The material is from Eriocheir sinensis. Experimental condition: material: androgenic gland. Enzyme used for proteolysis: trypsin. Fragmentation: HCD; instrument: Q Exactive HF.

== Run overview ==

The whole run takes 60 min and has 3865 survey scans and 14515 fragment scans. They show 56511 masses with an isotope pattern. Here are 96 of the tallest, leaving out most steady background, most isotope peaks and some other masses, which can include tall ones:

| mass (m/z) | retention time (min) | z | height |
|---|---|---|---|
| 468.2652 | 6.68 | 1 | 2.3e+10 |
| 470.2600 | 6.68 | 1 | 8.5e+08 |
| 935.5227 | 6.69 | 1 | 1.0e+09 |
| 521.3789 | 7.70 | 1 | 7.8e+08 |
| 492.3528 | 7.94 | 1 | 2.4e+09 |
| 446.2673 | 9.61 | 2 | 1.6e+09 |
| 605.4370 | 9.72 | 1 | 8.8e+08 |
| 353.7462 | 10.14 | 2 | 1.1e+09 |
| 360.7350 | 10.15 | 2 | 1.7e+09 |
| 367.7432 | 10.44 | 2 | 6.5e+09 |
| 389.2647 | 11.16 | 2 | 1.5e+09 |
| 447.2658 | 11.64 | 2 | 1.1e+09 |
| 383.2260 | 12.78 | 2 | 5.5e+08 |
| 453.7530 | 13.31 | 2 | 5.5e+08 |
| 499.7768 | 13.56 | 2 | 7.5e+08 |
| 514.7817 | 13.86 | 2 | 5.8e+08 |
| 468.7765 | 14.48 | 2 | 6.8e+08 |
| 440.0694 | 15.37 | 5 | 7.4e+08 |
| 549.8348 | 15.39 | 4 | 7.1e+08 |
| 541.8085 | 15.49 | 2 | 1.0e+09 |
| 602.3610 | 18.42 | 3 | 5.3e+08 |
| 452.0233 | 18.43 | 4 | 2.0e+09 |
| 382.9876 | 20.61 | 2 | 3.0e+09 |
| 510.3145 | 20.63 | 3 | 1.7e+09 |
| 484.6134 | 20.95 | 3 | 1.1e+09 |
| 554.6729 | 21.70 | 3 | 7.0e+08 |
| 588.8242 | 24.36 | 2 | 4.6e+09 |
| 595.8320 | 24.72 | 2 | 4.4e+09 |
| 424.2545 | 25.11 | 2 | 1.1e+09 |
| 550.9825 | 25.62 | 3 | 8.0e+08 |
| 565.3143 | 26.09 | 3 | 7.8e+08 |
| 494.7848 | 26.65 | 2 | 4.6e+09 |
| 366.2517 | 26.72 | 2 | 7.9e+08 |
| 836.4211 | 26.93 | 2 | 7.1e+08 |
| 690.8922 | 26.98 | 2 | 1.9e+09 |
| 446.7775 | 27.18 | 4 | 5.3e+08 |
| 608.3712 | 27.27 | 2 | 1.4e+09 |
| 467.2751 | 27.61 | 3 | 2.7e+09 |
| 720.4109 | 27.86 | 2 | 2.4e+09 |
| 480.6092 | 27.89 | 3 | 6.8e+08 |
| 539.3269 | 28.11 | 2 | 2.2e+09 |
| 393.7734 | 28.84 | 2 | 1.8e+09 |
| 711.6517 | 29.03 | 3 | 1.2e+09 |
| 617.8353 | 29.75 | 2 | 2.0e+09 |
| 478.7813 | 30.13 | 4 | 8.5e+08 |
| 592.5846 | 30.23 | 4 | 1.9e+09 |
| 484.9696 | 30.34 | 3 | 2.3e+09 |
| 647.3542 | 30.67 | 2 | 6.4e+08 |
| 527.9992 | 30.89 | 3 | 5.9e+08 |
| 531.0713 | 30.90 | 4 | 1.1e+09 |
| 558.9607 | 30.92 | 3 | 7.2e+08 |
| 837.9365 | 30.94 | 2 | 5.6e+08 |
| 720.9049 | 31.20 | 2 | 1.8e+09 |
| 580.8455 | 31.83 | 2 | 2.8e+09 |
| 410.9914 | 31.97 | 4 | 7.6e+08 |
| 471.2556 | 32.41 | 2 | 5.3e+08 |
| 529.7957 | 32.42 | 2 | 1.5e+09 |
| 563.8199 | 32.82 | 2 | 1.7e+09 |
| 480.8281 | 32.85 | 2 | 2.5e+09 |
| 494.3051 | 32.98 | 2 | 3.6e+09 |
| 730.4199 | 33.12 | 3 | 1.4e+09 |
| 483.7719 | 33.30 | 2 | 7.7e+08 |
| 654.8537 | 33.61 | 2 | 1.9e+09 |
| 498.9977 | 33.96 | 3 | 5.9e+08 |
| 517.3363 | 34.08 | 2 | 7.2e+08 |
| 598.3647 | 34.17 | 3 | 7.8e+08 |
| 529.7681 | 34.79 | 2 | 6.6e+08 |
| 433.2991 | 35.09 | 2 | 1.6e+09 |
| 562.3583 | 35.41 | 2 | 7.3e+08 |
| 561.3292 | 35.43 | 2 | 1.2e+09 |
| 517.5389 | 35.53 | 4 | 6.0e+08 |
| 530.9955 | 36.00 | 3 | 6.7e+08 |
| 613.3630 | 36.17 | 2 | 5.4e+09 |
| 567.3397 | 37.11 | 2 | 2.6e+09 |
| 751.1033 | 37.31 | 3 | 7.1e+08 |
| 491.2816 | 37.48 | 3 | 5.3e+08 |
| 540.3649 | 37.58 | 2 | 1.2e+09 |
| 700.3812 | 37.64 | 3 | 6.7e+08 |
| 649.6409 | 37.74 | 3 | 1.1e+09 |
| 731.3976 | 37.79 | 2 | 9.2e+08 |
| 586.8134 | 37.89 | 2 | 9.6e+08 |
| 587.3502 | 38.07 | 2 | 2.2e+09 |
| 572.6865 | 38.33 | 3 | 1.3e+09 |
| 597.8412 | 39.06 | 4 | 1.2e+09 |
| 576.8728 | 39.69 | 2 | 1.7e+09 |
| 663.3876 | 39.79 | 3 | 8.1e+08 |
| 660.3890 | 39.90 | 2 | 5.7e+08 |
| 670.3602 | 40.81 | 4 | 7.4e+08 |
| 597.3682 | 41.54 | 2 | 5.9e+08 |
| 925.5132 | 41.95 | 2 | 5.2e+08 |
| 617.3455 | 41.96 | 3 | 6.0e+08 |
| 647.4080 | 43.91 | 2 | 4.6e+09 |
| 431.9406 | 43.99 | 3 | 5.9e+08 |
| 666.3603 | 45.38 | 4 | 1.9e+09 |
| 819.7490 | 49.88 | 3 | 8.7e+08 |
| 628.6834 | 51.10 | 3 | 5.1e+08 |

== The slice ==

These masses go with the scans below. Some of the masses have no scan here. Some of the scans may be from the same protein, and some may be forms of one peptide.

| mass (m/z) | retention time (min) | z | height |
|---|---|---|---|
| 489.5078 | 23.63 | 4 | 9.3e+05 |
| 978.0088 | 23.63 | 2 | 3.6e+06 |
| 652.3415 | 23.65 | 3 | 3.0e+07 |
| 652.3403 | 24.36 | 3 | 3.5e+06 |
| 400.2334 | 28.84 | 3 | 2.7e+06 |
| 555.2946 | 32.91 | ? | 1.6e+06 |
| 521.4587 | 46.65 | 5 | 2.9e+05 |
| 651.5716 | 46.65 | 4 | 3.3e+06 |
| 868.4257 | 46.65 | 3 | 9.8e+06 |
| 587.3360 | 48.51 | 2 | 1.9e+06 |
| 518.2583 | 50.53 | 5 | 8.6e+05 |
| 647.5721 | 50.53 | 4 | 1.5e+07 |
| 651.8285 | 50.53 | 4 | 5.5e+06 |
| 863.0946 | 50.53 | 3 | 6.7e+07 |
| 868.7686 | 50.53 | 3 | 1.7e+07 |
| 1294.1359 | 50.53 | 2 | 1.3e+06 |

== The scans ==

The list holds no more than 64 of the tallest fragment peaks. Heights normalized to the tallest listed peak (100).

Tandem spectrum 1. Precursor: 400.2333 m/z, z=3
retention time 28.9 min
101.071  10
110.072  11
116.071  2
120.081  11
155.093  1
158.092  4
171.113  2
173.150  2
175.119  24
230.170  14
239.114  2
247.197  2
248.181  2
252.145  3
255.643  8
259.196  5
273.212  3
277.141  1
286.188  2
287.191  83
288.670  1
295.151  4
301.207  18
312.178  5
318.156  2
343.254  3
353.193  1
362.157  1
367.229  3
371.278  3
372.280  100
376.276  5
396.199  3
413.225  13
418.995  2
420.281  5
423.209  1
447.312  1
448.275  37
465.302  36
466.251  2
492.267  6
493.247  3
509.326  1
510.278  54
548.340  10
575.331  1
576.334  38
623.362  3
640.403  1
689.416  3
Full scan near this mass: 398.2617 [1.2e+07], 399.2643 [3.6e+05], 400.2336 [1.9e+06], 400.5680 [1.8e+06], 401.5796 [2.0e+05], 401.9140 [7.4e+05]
Best hit: (tmt)-AFQLPTHR, firm, 99%
Peak assignments: y4 = 510.28, b3 = 576.33, b2 = 448.28, y1 = 175.12, b1 = 301.21, cleaved tag = 230.17, y3 = 413.23, immonium H = 110.07, immonium F = 120.08, a3 = 548.34, immonium Q = 101.07, y4^2 = 255.64, y4-18 = 492.27, a2 = 420.28, y2 = 312.18, y2-17 = 295.15, y1-17 = 158.09, a1 = 273.21, y4-17 = 493.25, b4 = 689.42, y5 = 623.36, y3-17 = 396.20, int. TH = 239.11

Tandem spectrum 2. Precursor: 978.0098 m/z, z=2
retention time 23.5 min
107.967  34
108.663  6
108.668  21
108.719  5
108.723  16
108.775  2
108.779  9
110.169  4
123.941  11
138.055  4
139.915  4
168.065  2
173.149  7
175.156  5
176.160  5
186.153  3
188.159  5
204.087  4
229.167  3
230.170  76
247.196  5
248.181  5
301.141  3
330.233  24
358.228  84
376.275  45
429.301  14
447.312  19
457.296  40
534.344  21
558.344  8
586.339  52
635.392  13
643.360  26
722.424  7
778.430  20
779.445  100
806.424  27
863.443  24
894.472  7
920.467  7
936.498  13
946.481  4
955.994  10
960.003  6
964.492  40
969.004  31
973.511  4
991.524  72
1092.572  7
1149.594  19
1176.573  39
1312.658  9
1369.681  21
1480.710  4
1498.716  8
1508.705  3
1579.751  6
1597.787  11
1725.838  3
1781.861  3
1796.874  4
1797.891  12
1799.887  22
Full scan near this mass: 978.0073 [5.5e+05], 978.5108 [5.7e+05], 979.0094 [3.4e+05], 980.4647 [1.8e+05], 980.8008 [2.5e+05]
Best hit: (tmt)-QVEGYGTPN(deam)GSTSAK(tmt), firm, 99%
Peak assignments: y6 = 779.45, b1 = 358.23, cleaved tag = 230.17, y8 = 991.52, b3 = 586.34, y1 = 376.28, b7 = 964.49, b2 = 457.30, b9 = 1176.57, precursor-18^2 = 969.00, b5 = 806.42, b4 = 643.36, a1 = 330.23, b6 = 863.44, y12 = 1369.68, y3 = 534.34, a5 = 778.43, y10 = 1149.59, y2 = 447.31, a2 = 429.30, a7 = 936.50, y4 = 635.39, y14 = 1597.79, y11 = 1312.66, y13 = 1498.72, a3 = 558.34, y5 = 722.42, y7 = 894.47, y9 = 1092.57, b14 = 1579.75, b7-18 = 946.48, y13-18 = 1480.71, y8-18 = 973.51, b13 = 1508.71

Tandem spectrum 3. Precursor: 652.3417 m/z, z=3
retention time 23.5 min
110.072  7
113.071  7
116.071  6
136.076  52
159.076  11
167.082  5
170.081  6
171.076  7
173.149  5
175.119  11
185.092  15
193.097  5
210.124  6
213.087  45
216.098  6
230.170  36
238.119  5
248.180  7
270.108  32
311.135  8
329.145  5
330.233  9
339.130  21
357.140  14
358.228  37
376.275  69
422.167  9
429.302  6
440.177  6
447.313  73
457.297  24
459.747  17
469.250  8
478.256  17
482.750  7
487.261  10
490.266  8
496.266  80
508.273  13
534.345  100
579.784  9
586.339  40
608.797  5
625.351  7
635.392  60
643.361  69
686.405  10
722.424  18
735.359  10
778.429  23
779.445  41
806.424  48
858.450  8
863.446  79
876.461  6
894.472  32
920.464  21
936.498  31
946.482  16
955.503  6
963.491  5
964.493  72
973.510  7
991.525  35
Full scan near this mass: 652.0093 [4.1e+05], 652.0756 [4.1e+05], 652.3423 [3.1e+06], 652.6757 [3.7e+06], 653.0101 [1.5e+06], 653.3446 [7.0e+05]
Same neutral mass as scan 2, at another charge and at about the same time. Recurring here: that scan's y1, y2, y3, y4, y5, y6, y7 and y8.
Best hit: (tmt)-QVEGYGTPN(deam)GSTSAK(tmt), firm, 99%
Peak assignments: y3 = 534.35, y8^2 = 496.27, b6 = 863.45, y2 = 447.31, b7 = 964.49, b4 = 643.36, y1 = 376.28, y4 = 635.39, immonium Y = 136.08, b5 = 806.42, int. PN(deam) = 213.09, y6 = 779.45, b3 = 586.34, b1 = 358.23, cleaved tag = 230.17, y8 = 991.53, y7 = 894.47, int. PN(deam)G = 270.11, a7 = 936.50, b2 = 457.30, a5 = 778.43, y5 = 722.42, b7-18 = 946.48, int. PN(deam)-28 = 185.09, int. PN(deam)GS = 357.14, int. GT = 159.08, y8-18^2 = 487.26, a1 = 330.23, b4-18 = 625.35, y8-18 = 973.51, y7-18 = 876.46, a2 = 429.30

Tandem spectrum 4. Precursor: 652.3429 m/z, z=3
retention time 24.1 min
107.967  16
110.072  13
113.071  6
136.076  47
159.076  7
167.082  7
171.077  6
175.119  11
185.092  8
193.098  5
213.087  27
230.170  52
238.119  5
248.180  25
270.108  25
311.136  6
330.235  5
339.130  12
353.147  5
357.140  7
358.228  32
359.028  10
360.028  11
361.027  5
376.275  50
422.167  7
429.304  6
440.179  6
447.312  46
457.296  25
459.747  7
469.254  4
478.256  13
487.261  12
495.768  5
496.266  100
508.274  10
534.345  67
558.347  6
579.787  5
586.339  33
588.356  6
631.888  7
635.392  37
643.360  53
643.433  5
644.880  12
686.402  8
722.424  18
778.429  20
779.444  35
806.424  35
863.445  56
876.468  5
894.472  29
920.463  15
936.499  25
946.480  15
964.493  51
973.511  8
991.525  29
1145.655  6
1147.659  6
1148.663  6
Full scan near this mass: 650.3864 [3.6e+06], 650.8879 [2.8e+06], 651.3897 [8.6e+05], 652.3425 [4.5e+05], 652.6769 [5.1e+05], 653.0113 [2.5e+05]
The same neutral mass as scan 2, at another charge. Shared peaks include that scan's y1, y2, y3, y4, y5, y6, y7 and y8.
Best hit: (tmt)-QVEGYGTPN(deam)GSTSAK(tmt), firm, 99%
Peak assignments: y8^2 = 496.27, y3 = 534.35, b6 = 863.45, b4 = 643.36, cleaved tag = 230.17, b7 = 964.49, y1 = 376.28, immonium Y = 136.08, y2 = 447.31, y4 = 635.39, y6 = 779.44, b5 = 806.42, b3 = 586.34, b1 = 358.23, y8 = 991.53, y7 = 894.47, int. PN(deam) = 213.09, b2 = 457.30, int. PN(deam)G = 270.11, a7 = 936.50, a5 = 778.43, y5 = 722.42, b7-18 = 946.48, y8-18^2 = 487.26, int. PN(deam)-28 = 185.09, y8-18 = 973.51, int. PN(deam)GS = 357.14, int. GT = 159.08, a2 = 429.30, a3 = 558.35, a1 = 330.24, y7-18 = 876.47

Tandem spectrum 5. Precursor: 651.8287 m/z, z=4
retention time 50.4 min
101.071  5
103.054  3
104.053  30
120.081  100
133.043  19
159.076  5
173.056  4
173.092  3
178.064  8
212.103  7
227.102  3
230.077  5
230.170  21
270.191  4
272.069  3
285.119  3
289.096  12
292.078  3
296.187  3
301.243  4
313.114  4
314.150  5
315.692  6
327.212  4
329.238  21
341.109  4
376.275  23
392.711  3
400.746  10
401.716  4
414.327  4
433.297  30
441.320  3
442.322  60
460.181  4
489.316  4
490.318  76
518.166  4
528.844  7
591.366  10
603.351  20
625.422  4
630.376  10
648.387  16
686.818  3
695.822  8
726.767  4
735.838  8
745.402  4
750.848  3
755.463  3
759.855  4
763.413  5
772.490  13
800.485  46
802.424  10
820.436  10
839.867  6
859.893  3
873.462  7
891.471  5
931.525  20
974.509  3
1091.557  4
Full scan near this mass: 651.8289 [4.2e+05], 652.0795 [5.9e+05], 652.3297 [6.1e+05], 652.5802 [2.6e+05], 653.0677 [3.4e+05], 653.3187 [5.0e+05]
Best hit: (tmt)-VIPNFM(ox)C(cam)QGGDFTAGN(deam)GTGGK(tmt) selected as M+1, good, 90%
Peak assignments: immonium F = 120.08, y3 = 490.32, b2 = 442.32, b5 = 800.49, immonium M = 104.05, y2 = 433.30, y1 = 376.28, cleaved tag = 230.17, b1 = 329.24, immonium C(cam) = 133.04, y5 = 648.39, a5 = 772.49, int. C(cam)Q = 289.10, y4 = 591.37, y7-18 = 802.42, y5-18 = 630.38, y7 = 820.44, y8-18 = 873.46, int. PN = 212.10, y5-18^2 = 315.69, y8 = 891.47, immonium Q = 101.07, int. GGD = 230.08, y6 = 763.41, int. GT = 159.08, a1 = 301.24, a2 = 414.33, y6-18 = 745.40, y7-18^2 = 401.72, int. GD = 173.06, y4^2 = 296.19, y9-18 = 974.51, int. TA = 173.09

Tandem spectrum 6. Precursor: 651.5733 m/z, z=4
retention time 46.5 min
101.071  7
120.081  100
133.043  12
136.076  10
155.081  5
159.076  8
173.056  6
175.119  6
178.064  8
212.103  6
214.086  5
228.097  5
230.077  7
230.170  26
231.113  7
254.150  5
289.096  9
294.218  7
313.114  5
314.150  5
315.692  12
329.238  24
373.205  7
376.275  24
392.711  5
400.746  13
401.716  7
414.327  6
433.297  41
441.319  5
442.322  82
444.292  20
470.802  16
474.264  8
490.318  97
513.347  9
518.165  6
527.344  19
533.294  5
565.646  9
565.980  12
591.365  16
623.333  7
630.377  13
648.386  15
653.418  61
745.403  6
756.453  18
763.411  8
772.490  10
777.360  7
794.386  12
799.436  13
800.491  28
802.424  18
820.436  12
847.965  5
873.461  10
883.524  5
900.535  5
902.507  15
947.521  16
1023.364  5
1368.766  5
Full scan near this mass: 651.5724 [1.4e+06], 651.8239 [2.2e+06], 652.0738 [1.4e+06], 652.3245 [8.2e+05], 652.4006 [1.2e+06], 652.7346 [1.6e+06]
Best hit: (tmt)-VIPNFM(ox)C(cam)QGGDFTAGN(deam)GTGGK(tmt), firm, 98%
Peak assignments: immonium F = 120.08, y3 = 490.32, b2 = 442.32, b4 = 653.42, y2 = 433.30, b5 = 800.49, cleaved tag = 230.17, b1 = 329.24, y1 = 376.28, y7-18 = 802.42, y4 = 591.37, b6 = 947.52, y5 = 648.39, y5-18 = 630.38, y5-18^2 = 315.69, y7 = 820.44, immonium C(cam) = 133.04, y8-18 = 873.46, a5 = 772.49, int. C(cam)Q = 289.10, y6 = 763.41, int. GT = 159.08, immonium Q = 101.07, int. GGD = 230.08, y6-18^2 = 373.21, y7-18^2 = 401.72, y6-18 = 745.40, int. PN = 212.10, int. GD = 173.06, a2 = 414.33, b6-64 = 883.52

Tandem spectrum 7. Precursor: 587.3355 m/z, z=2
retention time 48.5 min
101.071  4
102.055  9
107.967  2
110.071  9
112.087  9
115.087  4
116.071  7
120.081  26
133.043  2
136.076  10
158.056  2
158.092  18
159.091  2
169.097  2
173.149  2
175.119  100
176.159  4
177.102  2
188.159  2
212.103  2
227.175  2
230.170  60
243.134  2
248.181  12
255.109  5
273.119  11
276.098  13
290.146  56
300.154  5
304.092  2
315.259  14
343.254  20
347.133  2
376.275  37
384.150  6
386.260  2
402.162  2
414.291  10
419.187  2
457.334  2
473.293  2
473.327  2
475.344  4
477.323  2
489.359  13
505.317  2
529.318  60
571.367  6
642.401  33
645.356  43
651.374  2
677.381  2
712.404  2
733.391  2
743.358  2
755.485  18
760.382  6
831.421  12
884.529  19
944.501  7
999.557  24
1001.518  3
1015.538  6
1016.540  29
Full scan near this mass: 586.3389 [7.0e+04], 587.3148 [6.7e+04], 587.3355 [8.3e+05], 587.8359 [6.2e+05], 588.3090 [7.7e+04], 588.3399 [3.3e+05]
Best hit: (tmt)-LADLLEDR, firm, 99%
Peak assignments: y1 = 175.12, b3 = 529.32, cleaved tag = 230.17, y2 = 290.15, y5 = 645.36, b4 = 642.40, b7 = 999.56, b1 = 343.25, b6 = 884.53, b5 = 755.49, y1-17 = 158.09, a1 = 315.26, y7 = 831.42, y2-17 = 273.12, b2 = 414.29, immonium R-17 = 112.09, immonium E = 102.06, y6 = 760.38, int. ADL = 300.15, y3-17 = 402.16, y3 = 419.19, int. LE = 243.13, int. LL = 227.18, y6-17 = 743.36

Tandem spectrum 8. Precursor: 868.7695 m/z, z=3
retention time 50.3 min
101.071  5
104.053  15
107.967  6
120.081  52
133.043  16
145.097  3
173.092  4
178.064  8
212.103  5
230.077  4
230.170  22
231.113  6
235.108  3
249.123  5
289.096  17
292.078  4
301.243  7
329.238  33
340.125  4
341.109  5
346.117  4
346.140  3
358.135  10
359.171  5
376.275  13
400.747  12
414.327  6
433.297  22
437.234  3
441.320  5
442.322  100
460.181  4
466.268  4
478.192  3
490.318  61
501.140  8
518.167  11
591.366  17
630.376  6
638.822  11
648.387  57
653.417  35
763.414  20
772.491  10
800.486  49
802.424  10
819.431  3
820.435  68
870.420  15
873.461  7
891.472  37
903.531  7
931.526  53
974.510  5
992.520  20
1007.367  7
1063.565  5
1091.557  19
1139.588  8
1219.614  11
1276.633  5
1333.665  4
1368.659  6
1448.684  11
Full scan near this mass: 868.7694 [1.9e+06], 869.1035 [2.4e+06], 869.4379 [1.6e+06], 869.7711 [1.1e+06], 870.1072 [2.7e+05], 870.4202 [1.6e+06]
Best hit: (tmt)-VIPNFM(ox)C(cam)QGGDFTAGN(deam)GTGGK(tmt) selected as M+1, good, 90%
Peak assignments: b2 = 442.32, y7 = 820.44, y3 = 490.32, y5 = 648.39, immonium F = 120.08, b5 = 800.49, y8 = 891.47, b4 = 653.42, b1 = 329.24, cleaved tag = 230.17, y2 = 433.30, y9 = 992.52, y6 = 763.41, int. C(cam)Q = 289.10, y4 = 591.37, immonium C(cam) = 133.04, immonium M = 104.05, y1 = 376.28, a5 = 772.49, y7-18 = 802.42, int. QGGD = 358.14, y10 = 1139.59, y8-18 = 873.46, a1 = 301.24, y13 = 1368.66, a2 = 414.33, y5-18 = 630.38, int. FT-18 = 231.11, int. FT = 249.12, int. PNF = 359.17, int. PN = 212.10, y9-18 = 974.51, immonium Q = 101.07, int. GGD = 230.08, int. TA = 173.09, int. C(cam)QG = 346.12, y8-18^2 = 437.23, int. TA-28 = 145.10

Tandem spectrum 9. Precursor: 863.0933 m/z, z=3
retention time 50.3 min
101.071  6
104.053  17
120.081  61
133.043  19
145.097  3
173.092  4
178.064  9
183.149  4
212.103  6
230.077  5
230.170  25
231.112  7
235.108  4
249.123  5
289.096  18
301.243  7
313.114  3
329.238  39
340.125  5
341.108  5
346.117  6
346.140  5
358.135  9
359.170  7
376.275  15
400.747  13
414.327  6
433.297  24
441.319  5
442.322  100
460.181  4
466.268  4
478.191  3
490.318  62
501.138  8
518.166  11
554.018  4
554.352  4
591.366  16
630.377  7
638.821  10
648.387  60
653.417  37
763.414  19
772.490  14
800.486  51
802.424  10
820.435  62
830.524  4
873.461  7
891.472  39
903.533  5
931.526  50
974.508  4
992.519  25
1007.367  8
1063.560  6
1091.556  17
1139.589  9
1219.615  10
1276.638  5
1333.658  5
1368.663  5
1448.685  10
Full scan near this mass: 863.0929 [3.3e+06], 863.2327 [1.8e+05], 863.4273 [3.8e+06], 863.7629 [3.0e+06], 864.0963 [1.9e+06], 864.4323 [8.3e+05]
Relative to scan 6, this peptide measures about 16.01 Da lighter. The peaks in common include scan 6's b5, y1, y2, y3, y4, y5, y6 and y7. Shifted by that mass: scan 6's b6 to 931.53.
Best hit: (tmt)-VIPNFMC(cam)QGGDFTAGN(deam)GTGGK(tmt), firm, 99%
Peak assignments: b2 = 442.32, y7 = 820.44, y3 = 490.32, immonium F = 120.08, y5 = 648.39, b5 = 800.49, b6 = 931.53, y8 = 891.47, b1 = 329.24, b4 = 653.42, y9 = 992.52, cleaved tag = 230.17, y2 = 433.30, y6 = 763.41, immonium C(cam) = 133.04, int. C(cam)Q = 289.10, immonium M = 104.05, b7 = 1091.56, y4 = 591.37, y1 = 376.28, a5 = 772.49, y7-18 = 802.42, b8 = 1219.62, b11 = 1448.69, int. QGGD = 358.14, y10 = 1139.59, y5-18 = 630.38, a1 = 301.24, y8-18 = 873.46, int. PNF = 359.17, int. FT-18 = 231.11, a2 = 414.33, int. C(cam)QG = 346.12, a7 = 1063.56, immonium Q = 101.07, int. PN = 212.10, b9 = 1276.64, int. GGD = 230.08, y13 = 1368.66, a6 = 903.53, int. FT = 249.12, b10 = 1333.66, y9-18 = 974.51, int. TA = 173.09, int. TA-28 = 145.10

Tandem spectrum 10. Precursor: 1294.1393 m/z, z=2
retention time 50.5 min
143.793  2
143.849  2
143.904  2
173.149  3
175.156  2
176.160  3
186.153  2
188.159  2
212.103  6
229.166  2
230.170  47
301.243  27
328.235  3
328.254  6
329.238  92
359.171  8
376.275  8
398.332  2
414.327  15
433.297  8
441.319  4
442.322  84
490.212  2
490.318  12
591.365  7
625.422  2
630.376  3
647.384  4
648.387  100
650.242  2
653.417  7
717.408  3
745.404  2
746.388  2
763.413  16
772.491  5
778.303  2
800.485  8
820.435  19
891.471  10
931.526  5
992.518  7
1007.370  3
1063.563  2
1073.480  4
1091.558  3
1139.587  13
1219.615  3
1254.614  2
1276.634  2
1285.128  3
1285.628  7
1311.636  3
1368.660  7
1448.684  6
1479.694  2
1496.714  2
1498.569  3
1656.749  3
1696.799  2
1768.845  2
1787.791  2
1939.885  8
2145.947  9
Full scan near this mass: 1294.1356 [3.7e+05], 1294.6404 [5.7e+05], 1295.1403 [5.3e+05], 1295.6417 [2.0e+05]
The same neutral mass as scan 9, in a different charge state and at about the same time. The peaks in common include that scan's y4, y5, y6, y7, y8, y9, y10 and y13.
Best hit: (tmt)-VIPNFMC(cam)QGGDFTAGN(deam)GTGGK(tmt), firm, 99%
Peak assignments: y5 = 648.39, b1 = 329.24, b2 = 442.32, cleaved tag = 230.17, a1 = 301.24, y7 = 820.44, y6 = 763.41, a2 = 414.33, y10 = 1139.59, y3 = 490.32, y8 = 891.47, y19 = 2145.95, y1 = 376.28, b5 = 800.49, int. PNF = 359.17, b16 = 1939.89, y2 = 433.30, y13 = 1368.66, b4 = 653.42, y9 = 992.52, precursor-17^2 = 1285.63, y4 = 591.37, int. PN = 212.10, b11 = 1448.68, b6 = 931.53, a5 = 772.49, y19^2 = 1073.48, y5-18 = 630.38, y15 = 1656.75, b7 = 1091.56, y12 = 1311.64, b8 = 1219.62, precursor-18^2 = 1285.13, int. PNFM = 490.21, b9 = 1276.63, y16 = 1787.79, y14-17 = 1479.69, y11 = 1254.61, a7 = 1063.56, b13 = 1696.80, y6-17 = 746.39, int. PNFMC(cam) = 650.24, y14 = 1496.71, int. PNFMC(cam)Q = 778.30, y6-18 = 745.40, a4 = 625.42

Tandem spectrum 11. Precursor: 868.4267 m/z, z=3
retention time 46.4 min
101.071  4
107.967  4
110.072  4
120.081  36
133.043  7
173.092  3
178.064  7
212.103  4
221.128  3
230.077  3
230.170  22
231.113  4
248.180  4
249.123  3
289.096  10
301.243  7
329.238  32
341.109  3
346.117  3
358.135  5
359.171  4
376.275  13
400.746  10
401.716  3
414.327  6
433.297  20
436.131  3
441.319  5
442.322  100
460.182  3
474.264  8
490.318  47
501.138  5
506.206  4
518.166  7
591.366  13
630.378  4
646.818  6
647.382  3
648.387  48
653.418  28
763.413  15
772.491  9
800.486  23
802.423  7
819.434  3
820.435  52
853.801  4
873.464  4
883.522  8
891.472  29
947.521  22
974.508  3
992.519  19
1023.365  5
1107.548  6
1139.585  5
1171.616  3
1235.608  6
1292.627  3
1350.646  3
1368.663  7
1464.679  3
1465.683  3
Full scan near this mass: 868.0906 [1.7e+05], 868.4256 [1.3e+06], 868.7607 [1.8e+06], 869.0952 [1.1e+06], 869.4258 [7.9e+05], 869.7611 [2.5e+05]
Same neutral mass as scan 6, in a different charge state and at about the same time. Recurring here: that scan's b6, y1, y2, y3, y4, y5, y6 and y7.
Best hit: (tmt)-VIPNFM(ox)C(cam)QGGDFTAGN(deam)GTGGK(tmt), firm, 99%
Peak assignments: b2 = 442.32, y7 = 820.44, y5 = 648.39, y3 = 490.32, immonium F = 120.08, b1 = 329.24, y8 = 891.47, b4 = 653.42, b5 = 800.49, b6 = 947.52, cleaved tag = 230.17, y2 = 433.30, y9 = 992.52, y6 = 763.41, y4 = 591.37, y1 = 376.28, int. C(cam)Q = 289.10, a5 = 772.49, b6-64 = 883.52, immonium C(cam) = 133.04, y7-18 = 802.42, y13 = 1368.66, a1 = 301.24, b7 = 1107.55, a2 = 414.33, b8 = 1235.61, int. QGGD = 358.14, y10 = 1139.59, int. PNFM(ox) = 506.21, int. PN = 212.10, int. FT-18 = 231.11, y8-18 = 873.46, y5-18 = 630.38, immonium Q = 101.07, int. PNF = 359.17, b11 13C = 1465.68, b11 = 1464.68, y9-18 = 974.51, int. TA = 173.09, y13-18 = 1350.65, int. C(cam)QG = 346.12, int. M(ox)C(cam)Q = 436.13, int. GGD = 230.08, int. FT = 249.12, b9 = 1292.63, b8-64 = 1171.62, int. FT-28 = 221.13, y7-18^2 = 401.72

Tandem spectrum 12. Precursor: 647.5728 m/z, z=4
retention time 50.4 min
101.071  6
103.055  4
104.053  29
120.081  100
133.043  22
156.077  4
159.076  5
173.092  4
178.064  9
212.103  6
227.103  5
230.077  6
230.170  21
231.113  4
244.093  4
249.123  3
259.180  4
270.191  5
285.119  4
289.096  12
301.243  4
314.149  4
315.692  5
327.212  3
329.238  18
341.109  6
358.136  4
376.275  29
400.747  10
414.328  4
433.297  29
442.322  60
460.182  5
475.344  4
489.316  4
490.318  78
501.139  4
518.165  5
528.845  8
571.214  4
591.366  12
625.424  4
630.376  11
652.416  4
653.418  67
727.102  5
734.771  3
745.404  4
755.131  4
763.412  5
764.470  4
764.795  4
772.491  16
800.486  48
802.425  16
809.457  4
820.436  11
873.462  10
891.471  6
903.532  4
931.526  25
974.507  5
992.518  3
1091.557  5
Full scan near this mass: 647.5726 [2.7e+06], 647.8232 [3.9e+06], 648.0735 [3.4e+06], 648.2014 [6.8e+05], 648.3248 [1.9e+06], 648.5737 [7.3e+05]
The same neutral mass as scan 10, at another charge and at about the same time. The peaks in common include scan 10's y1, y2, y3, y4, y6, y7, y8 and y9.
Best hit: (tmt)-VIPNFMC(cam)QGGDFTAGN(deam)GTGGK(tmt), firm, 98%
Peak assignments: immonium F = 120.08, y3 = 490.32, b4 = 653.42, b2 = 442.32, b5 = 800.49, y2 = 433.30, y1 = 376.28, immonium M = 104.05, b6 = 931.53, immonium C(cam) = 133.04, cleaved tag = 230.17, b1 = 329.24, a5 = 772.49, y7-18 = 802.43, int. C(cam)Q = 289.10, y4 = 591.37, y5-18 = 630.38, y7 = 820.44, y8-18 = 873.46, int. PN = 212.10, y8 = 891.47, int. GGD = 230.08, immonium Q = 101.07, y5-18^2 = 315.69, int. GT = 159.08, y6 = 763.41, b7 = 1091.56, y9-18 = 974.51, y6-18 = 745.40, a1 = 301.24, a4 = 625.42, int. AGN(deam) = 244.09, int. QGGD = 358.14, a2 = 414.33, a6 = 903.53, int. TA = 173.09, int. FT-18 = 231.11, y9 = 992.52, int. FT = 249.12

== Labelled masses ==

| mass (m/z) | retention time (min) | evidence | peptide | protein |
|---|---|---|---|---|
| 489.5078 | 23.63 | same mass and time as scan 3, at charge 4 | (tmt)-QVEGYGTPN(deam)GSTSAK(tmt) | Peptidyl-prolyl cis-trans isomerase (F5ANJ0) |
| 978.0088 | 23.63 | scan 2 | (tmt)-QVEGYGTPN(deam)GSTSAK(tmt) | Peptidyl-prolyl cis-trans isomerase (F5ANJ0) |
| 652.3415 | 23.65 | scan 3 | (tmt)-QVEGYGTPN(deam)GSTSAK(tmt) | Peptidyl-prolyl cis-trans isomerase (F5ANJ0) |
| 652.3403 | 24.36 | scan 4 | (tmt)-QVEGYGTPN(deam)GSTSAK(tmt) | Peptidyl-prolyl cis-trans isomerase (F5ANJ0) |
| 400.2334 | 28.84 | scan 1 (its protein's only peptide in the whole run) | (tmt)-AFQLPTHR | Peroxinectin (J9PD11) (rests on one peptide) |
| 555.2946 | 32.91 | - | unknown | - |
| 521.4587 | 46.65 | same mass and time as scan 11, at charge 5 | (tmt)-VIPNFM(ox)C(cam)QGGDFTAGN(deam)GTGGK(tmt) | Peptidyl-prolyl cis-trans isomerase (F5ANJ0) |
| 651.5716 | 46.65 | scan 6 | (tmt)-VIPNFM(ox)C(cam)QGGDFTAGN(deam)GTGGK(tmt) | Peptidyl-prolyl cis-trans isomerase (F5ANJ0) |
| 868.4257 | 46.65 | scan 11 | (tmt)-VIPNFM(ox)C(cam)QGGDFTAGN(deam)GTGGK(tmt) | Peptidyl-prolyl cis-trans isomerase (F5ANJ0) |
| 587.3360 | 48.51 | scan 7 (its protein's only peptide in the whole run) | (tmt)-LADLLEDR | IF4G (rests on one peptide) |
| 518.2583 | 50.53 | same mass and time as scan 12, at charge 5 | (tmt)-VIPNFMC(cam)QGGDFTAGN(deam)GTGGK(tmt) | Peptidyl-prolyl cis-trans isomerase (F5ANJ0) |
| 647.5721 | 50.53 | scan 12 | (tmt)-VIPNFMC(cam)QGGDFTAGN(deam)GTGGK(tmt) | Peptidyl-prolyl cis-trans isomerase (F5ANJ0) |
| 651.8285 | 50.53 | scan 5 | (tmt)-VIPNFM(ox)C(cam)QGGDFTAGN(deam)GTGGK(tmt) selected as M+1 | Peptidyl-prolyl cis-trans isomerase (F5ANJ0) |
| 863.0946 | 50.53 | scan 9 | (tmt)-VIPNFMC(cam)QGGDFTAGN(deam)GTGGK(tmt) | Peptidyl-prolyl cis-trans isomerase (F5ANJ0) |
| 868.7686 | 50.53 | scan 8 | (tmt)-VIPNFM(ox)C(cam)QGGDFTAGN(deam)GTGGK(tmt) selected as M+1 | Peptidyl-prolyl cis-trans isomerase (F5ANJ0) |
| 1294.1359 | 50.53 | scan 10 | (tmt)-VIPNFMC(cam)QGGDFTAGN(deam)GTGGK(tmt) | Peptidyl-prolyl cis-trans isomerase (F5ANJ0) |

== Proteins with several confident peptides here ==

- Scans 2, 3, 4, 5, 6, 8, 9, 10, 11 and 12: 2 peptides of Peptidyl-prolyl cis-trans isomerase (F5ANJ0, Eriocheir sinensis). These scans cover residues 56-76 and 141-155 of its 164 residues.